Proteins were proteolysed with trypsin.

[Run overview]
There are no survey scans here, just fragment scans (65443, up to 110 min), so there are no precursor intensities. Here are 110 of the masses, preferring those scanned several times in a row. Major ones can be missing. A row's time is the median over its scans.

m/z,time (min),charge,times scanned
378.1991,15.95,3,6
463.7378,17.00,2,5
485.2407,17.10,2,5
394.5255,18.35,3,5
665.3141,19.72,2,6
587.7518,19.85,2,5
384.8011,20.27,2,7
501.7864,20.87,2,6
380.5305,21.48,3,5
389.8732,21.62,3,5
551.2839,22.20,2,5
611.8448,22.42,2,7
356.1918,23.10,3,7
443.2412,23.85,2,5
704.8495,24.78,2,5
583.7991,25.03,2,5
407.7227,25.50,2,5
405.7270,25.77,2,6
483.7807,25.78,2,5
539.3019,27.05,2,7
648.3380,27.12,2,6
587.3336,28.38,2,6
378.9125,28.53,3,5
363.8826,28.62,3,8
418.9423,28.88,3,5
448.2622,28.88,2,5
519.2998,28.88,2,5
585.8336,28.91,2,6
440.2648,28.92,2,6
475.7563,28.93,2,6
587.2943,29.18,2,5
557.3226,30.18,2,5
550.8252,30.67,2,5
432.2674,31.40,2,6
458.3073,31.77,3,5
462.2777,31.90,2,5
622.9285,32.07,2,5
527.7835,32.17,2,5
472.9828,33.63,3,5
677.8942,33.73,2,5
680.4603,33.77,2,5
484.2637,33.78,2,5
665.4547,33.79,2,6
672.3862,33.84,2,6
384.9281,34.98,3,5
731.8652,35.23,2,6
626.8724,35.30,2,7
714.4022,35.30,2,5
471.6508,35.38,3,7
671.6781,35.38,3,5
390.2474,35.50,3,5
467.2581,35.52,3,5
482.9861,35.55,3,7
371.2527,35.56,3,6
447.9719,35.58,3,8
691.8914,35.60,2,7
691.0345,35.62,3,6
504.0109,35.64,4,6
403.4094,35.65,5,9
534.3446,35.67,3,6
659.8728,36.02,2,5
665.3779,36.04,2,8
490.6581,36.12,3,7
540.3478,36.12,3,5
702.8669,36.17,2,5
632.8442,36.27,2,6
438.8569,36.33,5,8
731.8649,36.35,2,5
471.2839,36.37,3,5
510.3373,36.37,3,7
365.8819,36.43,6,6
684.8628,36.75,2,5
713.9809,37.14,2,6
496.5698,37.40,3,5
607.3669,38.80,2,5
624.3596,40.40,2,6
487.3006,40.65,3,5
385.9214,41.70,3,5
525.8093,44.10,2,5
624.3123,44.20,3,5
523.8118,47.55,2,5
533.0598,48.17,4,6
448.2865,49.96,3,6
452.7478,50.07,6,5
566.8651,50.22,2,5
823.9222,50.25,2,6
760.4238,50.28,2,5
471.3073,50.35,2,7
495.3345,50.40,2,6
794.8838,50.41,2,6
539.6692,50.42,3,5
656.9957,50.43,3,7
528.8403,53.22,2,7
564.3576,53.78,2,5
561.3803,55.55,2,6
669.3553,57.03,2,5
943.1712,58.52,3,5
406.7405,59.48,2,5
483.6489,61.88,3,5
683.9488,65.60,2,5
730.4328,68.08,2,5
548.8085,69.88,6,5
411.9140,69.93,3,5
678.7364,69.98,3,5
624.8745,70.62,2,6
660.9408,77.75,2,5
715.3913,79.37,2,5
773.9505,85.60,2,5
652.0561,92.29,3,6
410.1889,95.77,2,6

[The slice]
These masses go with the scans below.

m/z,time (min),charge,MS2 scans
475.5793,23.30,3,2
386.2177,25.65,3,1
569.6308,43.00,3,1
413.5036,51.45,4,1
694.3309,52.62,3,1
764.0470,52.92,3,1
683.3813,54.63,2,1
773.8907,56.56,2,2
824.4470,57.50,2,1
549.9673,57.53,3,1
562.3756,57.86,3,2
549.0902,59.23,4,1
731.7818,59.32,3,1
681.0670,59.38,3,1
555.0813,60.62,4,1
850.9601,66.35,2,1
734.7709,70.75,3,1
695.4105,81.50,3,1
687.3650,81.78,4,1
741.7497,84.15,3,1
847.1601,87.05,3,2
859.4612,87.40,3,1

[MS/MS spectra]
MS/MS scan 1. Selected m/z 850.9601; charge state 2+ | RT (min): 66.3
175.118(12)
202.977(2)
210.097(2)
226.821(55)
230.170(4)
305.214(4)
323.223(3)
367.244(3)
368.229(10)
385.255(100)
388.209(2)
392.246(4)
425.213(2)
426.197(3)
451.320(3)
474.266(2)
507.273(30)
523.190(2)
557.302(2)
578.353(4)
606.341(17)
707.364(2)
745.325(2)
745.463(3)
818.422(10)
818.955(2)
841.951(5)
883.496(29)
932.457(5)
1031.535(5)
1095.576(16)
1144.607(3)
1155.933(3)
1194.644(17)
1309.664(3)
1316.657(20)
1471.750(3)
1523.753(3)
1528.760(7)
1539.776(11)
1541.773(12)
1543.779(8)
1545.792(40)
Peptide candidates:
#1 [+304.2071]-SDVPDNVIGDPLR (confidence 99%)
Explained peaks:
175.118	y1
305.214	cleaved tag
367.244	y3-18
368.229	y3-17
385.255	y3
392.246	b1
426.197	VPDN internal
507.273	b2
557.302	y5
606.341	b3
818.422	b5
841.951	prec-18^2+
883.496	y8
932.457	b6
1031.535	b7
1095.576	y10
1144.607	b8
1194.644	y11
1309.664	y12
1316.657	b10

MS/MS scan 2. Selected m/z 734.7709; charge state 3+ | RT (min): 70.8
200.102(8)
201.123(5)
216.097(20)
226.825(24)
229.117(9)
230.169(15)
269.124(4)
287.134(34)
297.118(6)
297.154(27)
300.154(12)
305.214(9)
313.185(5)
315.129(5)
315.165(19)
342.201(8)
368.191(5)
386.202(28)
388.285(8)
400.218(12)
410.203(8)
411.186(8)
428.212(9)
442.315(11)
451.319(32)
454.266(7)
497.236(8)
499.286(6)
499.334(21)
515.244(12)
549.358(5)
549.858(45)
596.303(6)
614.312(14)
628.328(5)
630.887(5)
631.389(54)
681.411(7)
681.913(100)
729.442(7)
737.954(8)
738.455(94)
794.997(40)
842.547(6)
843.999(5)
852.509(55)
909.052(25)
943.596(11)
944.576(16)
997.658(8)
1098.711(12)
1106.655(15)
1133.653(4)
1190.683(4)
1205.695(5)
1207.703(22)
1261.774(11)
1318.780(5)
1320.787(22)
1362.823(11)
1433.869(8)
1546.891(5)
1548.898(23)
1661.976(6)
Peptide candidates:
#1 VSQALDILTYTNK[+304.2071]K[+304.2071] (confidence 99%)
Explained peaks:
200.102	QA internal
201.123	LD-28 internal
216.097	SQ internal
229.117	LD internal
269.124	SQA-18 internal
287.134	SQA internal
297.154	b3-18
300.154	ALD internal
305.214	cleaved tag
313.185	QAL internal
315.165	b3
342.201	LDI internal
368.191	b4-18
386.202	b4
400.218	SQAL internal
428.212	QALD internal
442.315	y2^2+
451.319	y1
499.286	b5
499.334	y3^2+
549.858	y4^2+
596.303	b6-18
614.312	b6
631.389	y5^2+
681.913	y6^2+
738.455	y7^2+
794.997	y8^2+
843.999	y9-17^2+
852.509	y9^2+
909.052	y10^2+
944.576	y11^2+
997.658	y3
1098.711	y4
1261.774	y5
1362.823	y6

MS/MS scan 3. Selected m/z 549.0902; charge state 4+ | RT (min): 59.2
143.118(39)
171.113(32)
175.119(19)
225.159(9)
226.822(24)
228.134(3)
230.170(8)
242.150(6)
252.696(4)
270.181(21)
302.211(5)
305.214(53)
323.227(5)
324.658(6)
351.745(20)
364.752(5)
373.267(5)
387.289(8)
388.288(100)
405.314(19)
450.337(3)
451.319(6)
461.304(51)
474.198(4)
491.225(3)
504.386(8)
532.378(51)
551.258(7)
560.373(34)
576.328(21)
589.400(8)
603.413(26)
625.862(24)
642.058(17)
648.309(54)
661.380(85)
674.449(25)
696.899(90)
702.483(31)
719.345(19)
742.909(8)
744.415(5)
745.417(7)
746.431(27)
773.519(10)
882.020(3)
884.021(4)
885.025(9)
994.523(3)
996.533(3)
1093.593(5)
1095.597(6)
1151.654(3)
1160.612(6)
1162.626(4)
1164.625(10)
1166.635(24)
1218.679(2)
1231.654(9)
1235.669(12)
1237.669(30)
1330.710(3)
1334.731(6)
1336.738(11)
Peptide candidates:
#1 GIVK[+304.2071]VAAVK[+304.2071]APGFGDR (confidence 99%)
Explained peaks:
143.118	a2
171.113	b2
175.119	y1
242.150	VAA internal
270.181	b3
305.214	cleaved tag
324.658	y6^2+
351.745	b4^2+
474.198	PGFGD internal
504.386	VK[+304.2071]-28 internal
532.378	VK[+304.2071] internal
551.258	y5
576.328	y8^2+
603.413	K[+304.2071]VA internal
625.862	y9^2+
642.058	y13^3+
648.309	y6
661.380	y10^2+
674.449	K[+304.2071]VAA internal
696.899	y11^2+
702.483	b4
719.345	y7
746.431	y12^2+
773.519	b10^2+
1151.654	y8

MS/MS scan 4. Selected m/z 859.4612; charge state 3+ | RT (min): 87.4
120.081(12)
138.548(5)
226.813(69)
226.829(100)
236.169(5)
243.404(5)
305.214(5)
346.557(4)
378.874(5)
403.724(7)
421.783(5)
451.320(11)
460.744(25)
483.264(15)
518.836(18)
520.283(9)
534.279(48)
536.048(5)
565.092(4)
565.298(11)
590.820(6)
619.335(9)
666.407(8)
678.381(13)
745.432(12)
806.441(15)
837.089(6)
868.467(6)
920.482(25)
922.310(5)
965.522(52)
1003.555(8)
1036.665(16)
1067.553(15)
Peptide candidates:
#1 [+304.2071]-MELQNFIGGAFVPSDSQK[+304.2071] (confidence 99%)
Explained peaks:
120.081	imm. F
305.214	cleaved tag
451.320	y1
483.264	y6^2+
565.298	b2
666.407	y3
678.381	b3
806.441	b4
868.467	y5
920.482	b5
965.522	y6
1067.553	b6

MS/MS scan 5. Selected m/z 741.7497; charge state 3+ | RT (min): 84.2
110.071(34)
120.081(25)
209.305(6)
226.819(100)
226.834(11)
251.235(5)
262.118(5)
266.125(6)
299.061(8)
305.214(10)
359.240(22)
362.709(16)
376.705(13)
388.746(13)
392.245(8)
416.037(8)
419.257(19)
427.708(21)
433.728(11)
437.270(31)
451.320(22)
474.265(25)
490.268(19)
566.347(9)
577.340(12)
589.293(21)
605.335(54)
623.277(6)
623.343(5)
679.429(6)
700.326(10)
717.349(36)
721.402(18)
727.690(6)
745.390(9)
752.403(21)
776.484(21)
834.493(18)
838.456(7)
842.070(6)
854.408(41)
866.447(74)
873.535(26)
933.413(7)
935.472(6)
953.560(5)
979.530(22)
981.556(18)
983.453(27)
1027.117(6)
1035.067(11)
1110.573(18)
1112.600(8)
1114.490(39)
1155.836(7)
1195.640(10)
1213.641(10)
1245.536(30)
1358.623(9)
Peptide candidates:
#1 [+304.2071]-SLSELFMTHPPLDK[+304.2071] (confidence 99%)
Explained peaks:
110.071	imm. H
120.081	imm. F
305.214	cleaved tag
388.746	y4^2+
392.245	b1
437.270	y5^2+
451.320	y1
566.347	y2
679.429	y3
721.402	b4
776.484	y4
834.493	b5
873.535	y5
953.560	a6
981.556	b6
1112.600	b7
1195.640	b8-18
1213.641	b8

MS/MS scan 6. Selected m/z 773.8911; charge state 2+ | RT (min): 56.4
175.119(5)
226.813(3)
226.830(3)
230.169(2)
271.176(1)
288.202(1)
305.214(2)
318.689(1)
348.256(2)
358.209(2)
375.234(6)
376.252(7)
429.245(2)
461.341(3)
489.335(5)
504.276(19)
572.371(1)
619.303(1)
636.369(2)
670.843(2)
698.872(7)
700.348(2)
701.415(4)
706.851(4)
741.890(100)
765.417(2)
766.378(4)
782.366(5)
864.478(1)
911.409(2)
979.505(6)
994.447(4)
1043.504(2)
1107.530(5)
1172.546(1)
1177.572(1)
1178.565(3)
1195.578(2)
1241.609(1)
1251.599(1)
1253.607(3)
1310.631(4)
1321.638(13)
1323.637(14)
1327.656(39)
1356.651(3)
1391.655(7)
Peptide candidates:
#1 [+304.2071]-ALM[+15.9949]EYDESLR (confidence 99%)
Explained peaks:
175.119	y1
271.176	y2-17
288.202	y2
305.214	cleaved tag
348.256	a1
358.209	y3-17
375.234	y3
376.252	b1
461.341	a2
489.335	b2
504.276	y4
572.371	b3-64
619.303	y5
636.369	b3
701.415	b4-64
741.890	prec-64^2+
765.417	b4
782.366	y6
864.478	b5-64
911.409	y7
979.505	b6-64
994.447	y8-64
1043.504	b6
1107.530	y9-64
1172.546	b7
1195.578	b8-64

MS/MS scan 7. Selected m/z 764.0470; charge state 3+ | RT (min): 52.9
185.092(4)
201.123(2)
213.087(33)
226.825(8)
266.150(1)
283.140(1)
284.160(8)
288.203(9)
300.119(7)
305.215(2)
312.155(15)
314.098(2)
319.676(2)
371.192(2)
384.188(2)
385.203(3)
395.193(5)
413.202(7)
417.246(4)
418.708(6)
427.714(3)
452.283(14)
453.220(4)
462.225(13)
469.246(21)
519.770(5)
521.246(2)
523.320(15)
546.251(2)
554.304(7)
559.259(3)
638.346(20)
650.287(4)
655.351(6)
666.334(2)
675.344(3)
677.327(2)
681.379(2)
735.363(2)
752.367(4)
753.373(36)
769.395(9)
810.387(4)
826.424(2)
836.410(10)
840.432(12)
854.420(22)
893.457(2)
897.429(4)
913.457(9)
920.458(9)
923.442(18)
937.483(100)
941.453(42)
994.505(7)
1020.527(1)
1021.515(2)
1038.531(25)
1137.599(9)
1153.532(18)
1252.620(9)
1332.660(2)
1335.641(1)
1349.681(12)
Peptide candidates:
#1 [+304.2071]-FADDTSPDVTPANTHELR (confidence 99%)
Explained peaks:
185.092	SP internal
201.123	VT internal
213.087	PD internal
283.140	PAN internal
288.203	y2
300.119	SPD internal
305.215	cleaved tag
312.155	PDV internal
384.188	TPAN internal
385.203	y6^2+
413.202	PDVT internal
417.246	y3
452.283	b1
469.246	y8^2+
519.770	y9^2+
521.246	PANTH internal
523.320	b2
554.304	y4
638.346	b3
650.287	PANTHE internal
655.351	y5
666.334	y12-18^2+
675.344	y12^2+
735.363	b4-18
752.367	y6-17
753.373	b4
769.395	y6
826.424	a5
836.410	b5-18
840.432	y7
854.420	b5
913.457	a6
920.458	y8-17
923.442	b6-18
937.483	y8
941.453	b6
1020.527	y9-18
1021.515	y9-17
1038.531	y9
1137.599	y10
1153.532	b8
1332.660	y12-17
1335.641	b10-18
1349.681	y12

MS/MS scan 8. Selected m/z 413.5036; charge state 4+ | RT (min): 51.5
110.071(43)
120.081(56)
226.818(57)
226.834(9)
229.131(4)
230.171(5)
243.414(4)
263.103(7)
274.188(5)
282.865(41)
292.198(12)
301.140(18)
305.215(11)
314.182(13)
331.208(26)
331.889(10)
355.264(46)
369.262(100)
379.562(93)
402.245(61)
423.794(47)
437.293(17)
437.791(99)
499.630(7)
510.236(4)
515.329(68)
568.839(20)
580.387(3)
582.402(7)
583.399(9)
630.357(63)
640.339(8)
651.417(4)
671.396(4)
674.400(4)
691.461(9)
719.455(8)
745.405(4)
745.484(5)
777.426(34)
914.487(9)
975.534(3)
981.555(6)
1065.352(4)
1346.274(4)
Peptide candidates:
#1 [+304.2071]-K[+304.2071]HFDLAGVR (confidence 99%)
Explained peaks:
110.071	imm. H
120.081	imm. F
263.103	FD internal
274.188	y2
292.198	b2^3+
305.215	cleaved tag
314.182	y3-17
331.208	y3
369.262	b1^2+
379.562	b4^3+
402.245	y4
437.791	b2^2+
515.329	y5
568.839	b4^2+
630.357	y6
777.426	y7
914.487	y8

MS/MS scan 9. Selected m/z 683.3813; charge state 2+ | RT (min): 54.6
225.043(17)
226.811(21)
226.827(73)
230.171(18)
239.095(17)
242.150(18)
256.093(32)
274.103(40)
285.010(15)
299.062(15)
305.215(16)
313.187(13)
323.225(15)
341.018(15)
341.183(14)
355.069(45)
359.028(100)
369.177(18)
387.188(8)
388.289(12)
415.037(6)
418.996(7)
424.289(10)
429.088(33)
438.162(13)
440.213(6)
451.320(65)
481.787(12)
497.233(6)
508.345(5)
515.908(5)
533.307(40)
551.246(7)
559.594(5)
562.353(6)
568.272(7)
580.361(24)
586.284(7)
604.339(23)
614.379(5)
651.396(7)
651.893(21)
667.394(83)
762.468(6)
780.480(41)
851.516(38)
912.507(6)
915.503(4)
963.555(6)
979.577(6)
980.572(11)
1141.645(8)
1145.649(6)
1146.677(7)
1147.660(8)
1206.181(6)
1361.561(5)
Peptide candidates:
#1 DGTLQALSEK[+304.2071] (confidence 99%)
Explained peaks:
256.093	b3-18
274.103	b3
305.215	cleaved tag
313.187	LQA internal
369.177	b4-18
387.188	b4
451.320	y1
497.233	b5-18
562.353	y2-18
568.272	b6-18
580.361	y2
586.284	b6
667.394	y3
762.468	y4-18
780.480	y4
851.516	y5
979.577	y6

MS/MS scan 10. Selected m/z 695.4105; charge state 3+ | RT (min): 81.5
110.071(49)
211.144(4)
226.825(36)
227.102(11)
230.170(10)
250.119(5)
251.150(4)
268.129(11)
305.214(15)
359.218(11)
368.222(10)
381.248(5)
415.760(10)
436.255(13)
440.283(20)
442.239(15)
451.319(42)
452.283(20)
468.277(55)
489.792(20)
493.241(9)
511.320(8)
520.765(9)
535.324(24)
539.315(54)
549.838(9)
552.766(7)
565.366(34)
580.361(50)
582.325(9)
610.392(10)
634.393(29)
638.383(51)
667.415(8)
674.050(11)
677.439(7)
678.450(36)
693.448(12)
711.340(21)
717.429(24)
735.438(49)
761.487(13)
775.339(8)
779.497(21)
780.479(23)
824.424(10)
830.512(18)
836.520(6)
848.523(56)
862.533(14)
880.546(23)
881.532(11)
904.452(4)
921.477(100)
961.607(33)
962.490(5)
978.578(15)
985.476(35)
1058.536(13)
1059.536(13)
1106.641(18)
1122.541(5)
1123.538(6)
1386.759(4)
Peptide candidates:
#1 [+304.2071]-FLITTPEPTSIEK[+304.2071] (confidence 99%)
Explained peaks:
305.214	cleaved tag
451.319	y1
452.283	b1
489.792	y6^2+
565.366	b2
580.361	y2
678.450	b3
693.448	y3
761.487	b4-18
779.497	b4
780.479	y4
862.533	b5-18
880.546	b5
881.532	y5
978.578	y6
1106.641	b7

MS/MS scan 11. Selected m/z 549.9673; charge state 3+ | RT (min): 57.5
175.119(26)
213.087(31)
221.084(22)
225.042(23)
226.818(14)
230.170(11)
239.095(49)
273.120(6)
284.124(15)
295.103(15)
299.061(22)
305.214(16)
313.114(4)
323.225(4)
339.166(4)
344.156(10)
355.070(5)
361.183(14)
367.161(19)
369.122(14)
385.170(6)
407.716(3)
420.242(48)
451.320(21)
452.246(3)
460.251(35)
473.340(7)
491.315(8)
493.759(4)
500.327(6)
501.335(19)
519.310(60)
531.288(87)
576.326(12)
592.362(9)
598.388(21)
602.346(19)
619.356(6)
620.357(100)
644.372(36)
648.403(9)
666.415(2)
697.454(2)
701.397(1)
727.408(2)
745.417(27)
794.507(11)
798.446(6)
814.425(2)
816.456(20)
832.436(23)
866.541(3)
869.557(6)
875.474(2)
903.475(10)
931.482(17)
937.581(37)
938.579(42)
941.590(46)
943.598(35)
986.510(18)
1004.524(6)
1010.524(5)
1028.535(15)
Peptide candidates:
#1 [+304.2071]-DVTPDATLAVADR (confidence 99%)
Explained peaks:
175.119	y1
213.087	PD internal
273.120	y2-17
284.124	PDA internal
305.214	cleaved tag
344.156	y3-17
361.183	y3
385.170	TPDA internal
420.242	b1
460.251	y4
491.315	a2
519.310	b2
531.288	y5
592.362	a3
602.346	b3-18
620.357	b3
644.372	y6
727.408	y7-18
745.417	y7
798.446	y8-18
814.425	b5-18
816.456	y8
832.436	b5
875.474	a6
903.475	b6
931.482	y9
986.510	b7-18
1004.524	b7
1010.524	y10-18
1028.535	y10

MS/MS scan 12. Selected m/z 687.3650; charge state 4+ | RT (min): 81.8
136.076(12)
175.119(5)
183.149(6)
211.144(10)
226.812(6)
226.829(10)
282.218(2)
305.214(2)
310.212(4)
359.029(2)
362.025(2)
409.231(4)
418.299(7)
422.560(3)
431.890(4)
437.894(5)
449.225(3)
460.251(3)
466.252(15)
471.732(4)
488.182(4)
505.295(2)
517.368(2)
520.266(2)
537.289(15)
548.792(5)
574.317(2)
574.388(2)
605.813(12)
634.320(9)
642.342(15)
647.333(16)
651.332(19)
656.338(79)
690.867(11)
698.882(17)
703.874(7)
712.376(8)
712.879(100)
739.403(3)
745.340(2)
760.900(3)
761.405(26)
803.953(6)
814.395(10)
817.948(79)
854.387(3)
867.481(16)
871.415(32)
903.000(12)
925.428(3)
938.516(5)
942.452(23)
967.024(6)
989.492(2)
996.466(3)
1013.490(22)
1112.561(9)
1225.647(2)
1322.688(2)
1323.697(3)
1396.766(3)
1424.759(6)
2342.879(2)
Peptide candidates:
#1 [+304.2071]-LMDRFENTIPLVAAGYNAGPHR (confidence 99%)
Explained peaks:
136.076	imm. Y
175.119	y1
183.149	IP-28 internal
211.144	IP internal
305.214	cleaved tag
310.212	PLV internal
409.231	y3
418.299	b1
449.225	y4-17
466.252	y4
471.732	y9^2+
520.266	y5-17
537.289	y5
548.792	b6^2+
605.813	b7^2+
647.333	b8-18^2+
651.332	y6
656.338	b8^2+
703.874	b9-18^2+
712.879	b9^2+
761.405	b10^2+
814.395	y7
817.948	b11^2+
854.387	y8-17
867.481	b12^2+
871.415	y8
903.000	b13^2+
925.428	y9-17
938.516	b14^2+
942.452	y9
967.024	b15^2+
996.466	y10-17
1013.490	y10
1112.561	y11
1225.647	y12
1322.688	y13
1323.697	y13 13C
1396.766	a9
1424.759	b9

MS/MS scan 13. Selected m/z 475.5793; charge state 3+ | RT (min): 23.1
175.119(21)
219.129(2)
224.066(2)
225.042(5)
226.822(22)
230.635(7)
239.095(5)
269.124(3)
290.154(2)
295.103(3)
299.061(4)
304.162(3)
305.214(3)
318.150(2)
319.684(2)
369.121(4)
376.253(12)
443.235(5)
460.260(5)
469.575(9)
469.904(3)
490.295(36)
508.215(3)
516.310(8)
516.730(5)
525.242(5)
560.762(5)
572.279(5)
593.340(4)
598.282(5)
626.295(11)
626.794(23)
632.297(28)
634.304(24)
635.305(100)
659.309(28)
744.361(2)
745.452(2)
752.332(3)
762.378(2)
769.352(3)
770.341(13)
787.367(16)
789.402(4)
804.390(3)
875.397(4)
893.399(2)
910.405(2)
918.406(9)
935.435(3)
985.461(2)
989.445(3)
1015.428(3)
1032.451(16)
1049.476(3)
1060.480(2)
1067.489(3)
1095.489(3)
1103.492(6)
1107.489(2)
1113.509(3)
Peptide candidates:
#1 [+304.2071]-ANMQSERER (confidence 99%)
Explained peaks:
175.119	y1
230.635	y3^2+
304.162	y2
305.214	cleaved tag
376.253	b1
443.235	y3-17
460.260	y3
469.575	prec-18^3+
469.904	prec-17^3+
490.295	b2
516.730	y8-17^2+
525.242	y8^2+
572.279	y4-17
593.340	a3
659.309	y5-17
787.367	y6-17
804.390	y6
918.406	y7-17
935.435	y7
1032.451	y8-17
1049.476	y8

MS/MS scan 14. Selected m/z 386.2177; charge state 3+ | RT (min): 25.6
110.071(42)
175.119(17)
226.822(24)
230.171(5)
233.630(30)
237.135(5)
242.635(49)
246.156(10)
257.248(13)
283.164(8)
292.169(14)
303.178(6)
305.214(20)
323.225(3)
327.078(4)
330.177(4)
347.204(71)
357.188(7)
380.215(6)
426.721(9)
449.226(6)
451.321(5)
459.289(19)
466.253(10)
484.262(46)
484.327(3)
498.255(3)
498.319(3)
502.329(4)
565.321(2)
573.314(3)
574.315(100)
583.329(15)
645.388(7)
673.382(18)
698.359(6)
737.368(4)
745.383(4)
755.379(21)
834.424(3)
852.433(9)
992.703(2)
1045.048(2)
Peptide candidates:
#1 [+304.2071]-PGDVHTAR (confidence 99%)
Explained peaks:
110.071	imm. H
175.119	y1
233.630	y4-18^2+
237.135	VH internal
242.635	y4^2+
246.156	y2
283.164	y5-18^2+
292.169	y5^2+
305.214	cleaved tag
330.177	y3-17
347.204	y3
380.215	prec-18^3+
459.289	b2
466.253	y4-18
484.262	y4
565.321	y5-18
574.315	b3
583.329	y5
645.388	a4
673.382	b4
698.359	y6
737.368	y7-18
755.379	y7

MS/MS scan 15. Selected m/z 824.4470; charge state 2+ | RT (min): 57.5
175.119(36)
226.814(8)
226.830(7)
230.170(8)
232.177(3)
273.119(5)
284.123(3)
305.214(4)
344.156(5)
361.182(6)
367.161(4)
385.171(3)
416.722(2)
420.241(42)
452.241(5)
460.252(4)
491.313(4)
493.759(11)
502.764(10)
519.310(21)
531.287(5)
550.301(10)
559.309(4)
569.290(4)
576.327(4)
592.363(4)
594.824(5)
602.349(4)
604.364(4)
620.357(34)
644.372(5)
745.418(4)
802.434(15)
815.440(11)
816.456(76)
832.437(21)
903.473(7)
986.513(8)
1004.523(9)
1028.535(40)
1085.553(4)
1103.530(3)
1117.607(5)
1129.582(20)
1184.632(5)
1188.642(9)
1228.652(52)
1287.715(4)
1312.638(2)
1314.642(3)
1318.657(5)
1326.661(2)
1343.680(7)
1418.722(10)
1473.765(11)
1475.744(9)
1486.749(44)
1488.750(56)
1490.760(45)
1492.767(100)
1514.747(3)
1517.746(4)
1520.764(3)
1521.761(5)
Same neutral mass as scan 11, in a different charge state and at about the same time. The peaks in common include that scan's y1, y3, y4, y5, y6, y7, y8 and y10.
Peptide candidates:
#1 [+304.2071]-DVTPDATLAVADR (confidence 99%)
Explained peaks:
175.119	y1
273.119	y2-17
284.123	PDA internal
305.214	cleaved tag
344.156	y3-17
361.182	y3
385.171	TPDA internal
420.241	b1
460.252	y4
491.313	a2
519.310	b2
531.287	y5
569.290	PDATLA internal
592.363	a3
602.349	b3-18
620.357	b3
644.372	y6
745.418	y7
815.440	prec-18^2+
816.456	y8
832.437	b5
903.473	b6
986.513	b7-18
1004.523	b7
1028.535	y10
1117.607	b8
1129.582	y11
1188.642	b9
1228.652	y12
1287.715	b10
1473.765	b12

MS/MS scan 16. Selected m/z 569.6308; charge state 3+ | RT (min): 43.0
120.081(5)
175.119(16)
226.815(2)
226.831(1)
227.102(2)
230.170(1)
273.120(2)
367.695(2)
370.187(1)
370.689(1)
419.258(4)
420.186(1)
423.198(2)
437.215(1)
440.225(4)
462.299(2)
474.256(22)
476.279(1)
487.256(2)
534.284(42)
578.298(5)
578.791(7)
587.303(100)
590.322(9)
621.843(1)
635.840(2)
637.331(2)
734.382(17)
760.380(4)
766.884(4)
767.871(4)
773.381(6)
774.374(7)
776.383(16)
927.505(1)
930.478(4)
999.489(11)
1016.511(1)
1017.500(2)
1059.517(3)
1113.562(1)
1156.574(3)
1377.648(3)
Peptide candidates:
#1 [+304.2071]-NDPEGRPTVFDR (confidence 99%)
Explained peaks:
120.081	imm. F
175.119	y1
227.102	PE internal
273.120	y2-17
367.695	y6^2+
419.258	b1
420.186	y3-17
437.215	y3
440.225	PEGR internal
474.256	y8^2+
487.256	b6^2+
534.284	b2
578.298	y10-18^2+
578.791	y10-17^2+
587.303	y10^2+
635.840	b9^2+
637.331	y5
734.382	y6
760.380	b4
766.884	b11^2+
930.478	y8-17
1059.517	y9-17
1156.574	y10-17

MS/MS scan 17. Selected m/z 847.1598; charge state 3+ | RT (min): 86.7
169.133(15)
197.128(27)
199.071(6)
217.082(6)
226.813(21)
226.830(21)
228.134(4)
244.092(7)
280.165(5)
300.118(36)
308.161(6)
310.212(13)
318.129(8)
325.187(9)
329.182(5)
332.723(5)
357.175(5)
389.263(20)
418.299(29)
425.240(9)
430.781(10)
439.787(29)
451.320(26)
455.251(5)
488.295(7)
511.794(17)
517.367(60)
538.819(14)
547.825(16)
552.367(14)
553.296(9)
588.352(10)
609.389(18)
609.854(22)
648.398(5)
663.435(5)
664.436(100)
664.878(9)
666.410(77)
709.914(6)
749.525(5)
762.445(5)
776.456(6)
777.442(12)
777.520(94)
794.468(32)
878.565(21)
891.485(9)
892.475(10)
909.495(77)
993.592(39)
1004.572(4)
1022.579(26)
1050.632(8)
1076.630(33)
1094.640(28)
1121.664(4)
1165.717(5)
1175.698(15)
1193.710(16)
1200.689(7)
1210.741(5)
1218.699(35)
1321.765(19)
Peptide candidates:
#1 [+304.2071]-LVFITDTVQPVIN[+0.9840]QGGTK[+304.2071] (confidence 99%)
Explained peaks:
169.133	PV-28 internal
197.128	PV internal
199.071	TD-18 internal
217.082	TD internal
228.134	VQ internal
244.092	N[+0.9840]Q internal
300.118	TDT-18 internal
310.212	PVI internal
318.129	TDT internal
325.187	VQP internal
329.182	TVQ internal
357.175	IN[+0.9840]Q internal
418.299	b1
425.240	PVIN[+0.9840] internal
451.320	y1
455.251	y6^2+
511.794	y7^2+
517.367	b2
552.367	y2
553.296	PVIN[+0.9840]Q internal
609.389	y3
609.854	y9^2+
648.398	y4-18
664.436	b3
664.878	y10-18^2+
666.410	y4
749.525	a4
776.456	y5-18
777.442	y5-17
777.520	b4
794.468	y5
878.565	b5
891.485	y6-18
892.475	y6-17
909.495	y6
993.592	b6
1004.572	y7-18
1022.579	y7
1076.630	b7-18
1094.640	b7
1165.717	a8
1175.698	b8-18
1193.710	b8
1200.689	y9-18
1218.699	y9
1321.765	b9

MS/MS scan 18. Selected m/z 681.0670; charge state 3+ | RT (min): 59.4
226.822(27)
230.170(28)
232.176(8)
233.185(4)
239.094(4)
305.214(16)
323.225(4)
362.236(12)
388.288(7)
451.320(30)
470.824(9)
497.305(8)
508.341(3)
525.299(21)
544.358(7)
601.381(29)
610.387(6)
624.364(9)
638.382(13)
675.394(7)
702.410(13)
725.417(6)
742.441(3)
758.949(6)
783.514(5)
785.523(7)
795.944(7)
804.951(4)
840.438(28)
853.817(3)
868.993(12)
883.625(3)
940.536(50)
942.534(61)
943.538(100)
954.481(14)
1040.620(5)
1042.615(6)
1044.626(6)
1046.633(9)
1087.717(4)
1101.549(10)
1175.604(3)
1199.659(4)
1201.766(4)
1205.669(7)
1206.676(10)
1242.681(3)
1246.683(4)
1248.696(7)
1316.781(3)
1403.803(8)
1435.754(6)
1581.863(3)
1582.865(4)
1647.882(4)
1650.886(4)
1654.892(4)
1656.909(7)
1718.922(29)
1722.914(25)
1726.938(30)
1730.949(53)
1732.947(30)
Peptide candidates:
#1 [+304.2071]-GYISDNFGK[+304.2071]K[+304.2071] (confidence 99%)
Explained peaks:
305.214	cleaved tag
362.236	b1
451.320	y1
470.824	y3^2+
497.305	a2
525.299	b2
544.358	y4^2+
601.381	y5^2+
610.387	a3
638.382	b3
675.394	prec-17^3+
702.410	y7^2+
725.417	b4
758.949	y8^2+
795.944	b9^2+
840.438	b5
883.625	y2
954.481	b6
1087.717	y4
1101.549	b7
1201.766	y5
1316.781	y6
1403.803	y7

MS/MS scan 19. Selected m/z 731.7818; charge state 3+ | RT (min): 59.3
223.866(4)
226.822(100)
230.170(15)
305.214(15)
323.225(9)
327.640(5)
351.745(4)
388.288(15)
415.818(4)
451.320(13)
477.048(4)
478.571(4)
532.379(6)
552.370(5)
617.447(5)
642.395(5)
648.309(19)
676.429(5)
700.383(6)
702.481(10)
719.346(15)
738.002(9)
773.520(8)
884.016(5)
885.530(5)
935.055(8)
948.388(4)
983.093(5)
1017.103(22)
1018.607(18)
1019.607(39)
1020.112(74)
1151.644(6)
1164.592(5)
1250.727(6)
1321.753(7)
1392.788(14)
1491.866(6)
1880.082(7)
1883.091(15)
Same neutral mass as scan 3, at another charge and at about the same time. The peaks in common include that scan's b4, b4^2+, b10^2+, y6, y7 and y8.
Peptide candidates:
#1 GIVK[+304.2071]VAAVK[+304.2071]APGFGDR (confidence 90%)
Explained peaks:
305.214	cleaved tag
351.745	b4^2+
648.309	y6
702.481	b4
719.346	y7
738.002	b9^2+
773.520	b10^2+
1151.644	y8
1250.727	y9
1321.753	y10
1392.788	y11
1491.866	y12

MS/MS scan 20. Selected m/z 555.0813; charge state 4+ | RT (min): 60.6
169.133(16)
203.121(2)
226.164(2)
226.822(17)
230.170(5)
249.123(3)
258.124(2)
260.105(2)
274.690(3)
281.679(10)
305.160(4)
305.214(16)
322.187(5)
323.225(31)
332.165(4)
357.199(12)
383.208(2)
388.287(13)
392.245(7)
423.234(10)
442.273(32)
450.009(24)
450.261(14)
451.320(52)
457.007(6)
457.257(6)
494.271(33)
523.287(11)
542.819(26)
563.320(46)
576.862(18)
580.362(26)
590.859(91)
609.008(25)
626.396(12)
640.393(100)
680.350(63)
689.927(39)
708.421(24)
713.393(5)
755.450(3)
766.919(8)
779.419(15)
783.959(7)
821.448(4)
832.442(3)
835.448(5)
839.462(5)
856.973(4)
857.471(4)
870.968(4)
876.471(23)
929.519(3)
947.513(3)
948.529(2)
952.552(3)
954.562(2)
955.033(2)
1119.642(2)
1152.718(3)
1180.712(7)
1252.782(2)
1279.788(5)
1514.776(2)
Peptide candidates:
#1 [+304.2071]-HRLPLTSAVVMGAEK[+304.2071] (confidence 99%)
Explained peaks:
226.164	y1^2+
260.105	MGA internal
281.679	y2-18^2+
305.214	cleaved tag
442.273	b1
451.320	y1
580.362	y2
590.859	b8^2+
640.393	b9^2+
689.927	b10^2+
708.421	y4
755.450	b11^2+
783.959	b12^2+
821.448	y5-18
839.462	y5
1152.718	a8
1180.712	b8
1279.788	b9

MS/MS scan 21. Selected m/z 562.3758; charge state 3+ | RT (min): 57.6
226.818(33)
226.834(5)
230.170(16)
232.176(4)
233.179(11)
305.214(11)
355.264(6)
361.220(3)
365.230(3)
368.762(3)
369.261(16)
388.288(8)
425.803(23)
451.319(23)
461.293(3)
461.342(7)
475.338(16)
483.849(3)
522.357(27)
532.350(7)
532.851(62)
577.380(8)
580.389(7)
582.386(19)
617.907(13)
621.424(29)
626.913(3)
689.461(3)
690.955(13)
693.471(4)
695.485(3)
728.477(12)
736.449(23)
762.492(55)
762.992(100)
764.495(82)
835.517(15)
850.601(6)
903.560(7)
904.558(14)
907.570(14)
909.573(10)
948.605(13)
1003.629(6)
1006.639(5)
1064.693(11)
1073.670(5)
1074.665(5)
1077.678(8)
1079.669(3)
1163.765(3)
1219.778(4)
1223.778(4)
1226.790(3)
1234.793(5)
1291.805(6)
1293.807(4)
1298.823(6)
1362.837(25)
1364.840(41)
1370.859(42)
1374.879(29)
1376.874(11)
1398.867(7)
Peptide candidates:
#1 [+304.2071]-K[+304.2071]LVDVAK[+304.2071] (confidence 99%)
Explained peaks:
305.214	cleaved tag
369.261	b1^2+
425.803	b2^2+
451.319	y1
475.338	b3^2+
522.357	y2
532.851	b4^2+
582.386	b5^2+
617.907	b6^2+
621.424	y3
736.449	y4
835.517	y5
850.601	b2
948.605	y6
1064.693	b4
1163.765	b5
1234.793	b6

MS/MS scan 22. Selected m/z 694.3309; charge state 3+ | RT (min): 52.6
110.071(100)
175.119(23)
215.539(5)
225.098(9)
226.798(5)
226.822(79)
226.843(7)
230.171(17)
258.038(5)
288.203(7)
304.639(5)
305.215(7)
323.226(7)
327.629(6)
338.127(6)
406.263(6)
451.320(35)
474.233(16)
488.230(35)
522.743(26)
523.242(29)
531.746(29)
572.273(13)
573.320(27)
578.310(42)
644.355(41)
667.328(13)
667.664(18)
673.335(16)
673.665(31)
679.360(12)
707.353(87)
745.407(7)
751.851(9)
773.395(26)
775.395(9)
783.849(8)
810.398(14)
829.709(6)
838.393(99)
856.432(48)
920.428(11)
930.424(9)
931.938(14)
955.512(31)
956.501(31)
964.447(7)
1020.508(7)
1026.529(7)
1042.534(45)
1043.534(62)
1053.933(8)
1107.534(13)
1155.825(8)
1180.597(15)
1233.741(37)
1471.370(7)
Peptide candidates:
#1 [+304.2071]-TGDEMHSVM[+15.9949]EAGPMLR (confidence 99%)
Explained peaks:
110.071	imm. H
175.119	y1
225.098	HS internal
288.203	y2
305.215	cleaved tag
406.263	b1
488.230	b6^2+
522.743	b7-18^2+
523.242	b7-18^2+ 13C
531.746	b7^2+
572.273	b8-18^2+
573.320	y5
578.310	b3
644.355	y6
679.360	a4
707.353	b4
773.395	y7
810.398	a5
838.393	b5
856.432	y8-64
920.428	y8
1042.534	y10-64

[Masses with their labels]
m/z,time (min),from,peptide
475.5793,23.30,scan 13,[+304.2071]-ANMQSERER
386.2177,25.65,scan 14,[+304.2071]-PGDVHTAR
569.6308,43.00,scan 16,[+304.2071]-NDPEGRPTVFDR
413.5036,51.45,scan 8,[+304.2071]-K[+304.2071]HFDLAGVR
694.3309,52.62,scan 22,[+304.2071]-TGDEMHSVM[+15.9949]EAGPMLR
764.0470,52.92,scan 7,[+304.2071]-FADDTSPDVTPANTHELR
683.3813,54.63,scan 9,DGTLQALSEK[+304.2071]
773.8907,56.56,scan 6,[+304.2071]-ALM[+15.9949]EYDESLR
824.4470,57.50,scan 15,[+304.2071]-DVTPDATLAVADR
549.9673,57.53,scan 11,[+304.2071]-DVTPDATLAVADR
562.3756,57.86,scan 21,[+304.2071]-K[+304.2071]LVDVAK[+304.2071]
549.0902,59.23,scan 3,GIVK[+304.2071]VAAVK[+304.2071]APGFGDR
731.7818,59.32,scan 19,GIVK[+304.2071]VAAVK[+304.2071]APGFGDR
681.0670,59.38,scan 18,[+304.2071]-GYISDNFGK[+304.2071]K[+304.2071]
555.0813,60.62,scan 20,[+304.2071]-HRLPLTSAVVMGAEK[+304.2071]
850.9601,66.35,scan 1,[+304.2071]-SDVPDNVIGDPLR
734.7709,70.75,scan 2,VSQALDILTYTNK[+304.2071]K[+304.2071]
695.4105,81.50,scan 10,[+304.2071]-FLITTPEPTSIEK[+304.2071]
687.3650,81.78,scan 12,[+304.2071]-LMDRFENTIPLVAAGYNAGPHR
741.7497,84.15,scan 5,[+304.2071]-SLSELFMTHPPLDK[+304.2071]
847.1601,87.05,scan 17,[+304.2071]-LVFITDTVQPVIN[+0.9840]QGGTK[+304.2071]
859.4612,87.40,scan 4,[+304.2071]-MELQNFIGGAFVPSDSQK[+304.2071]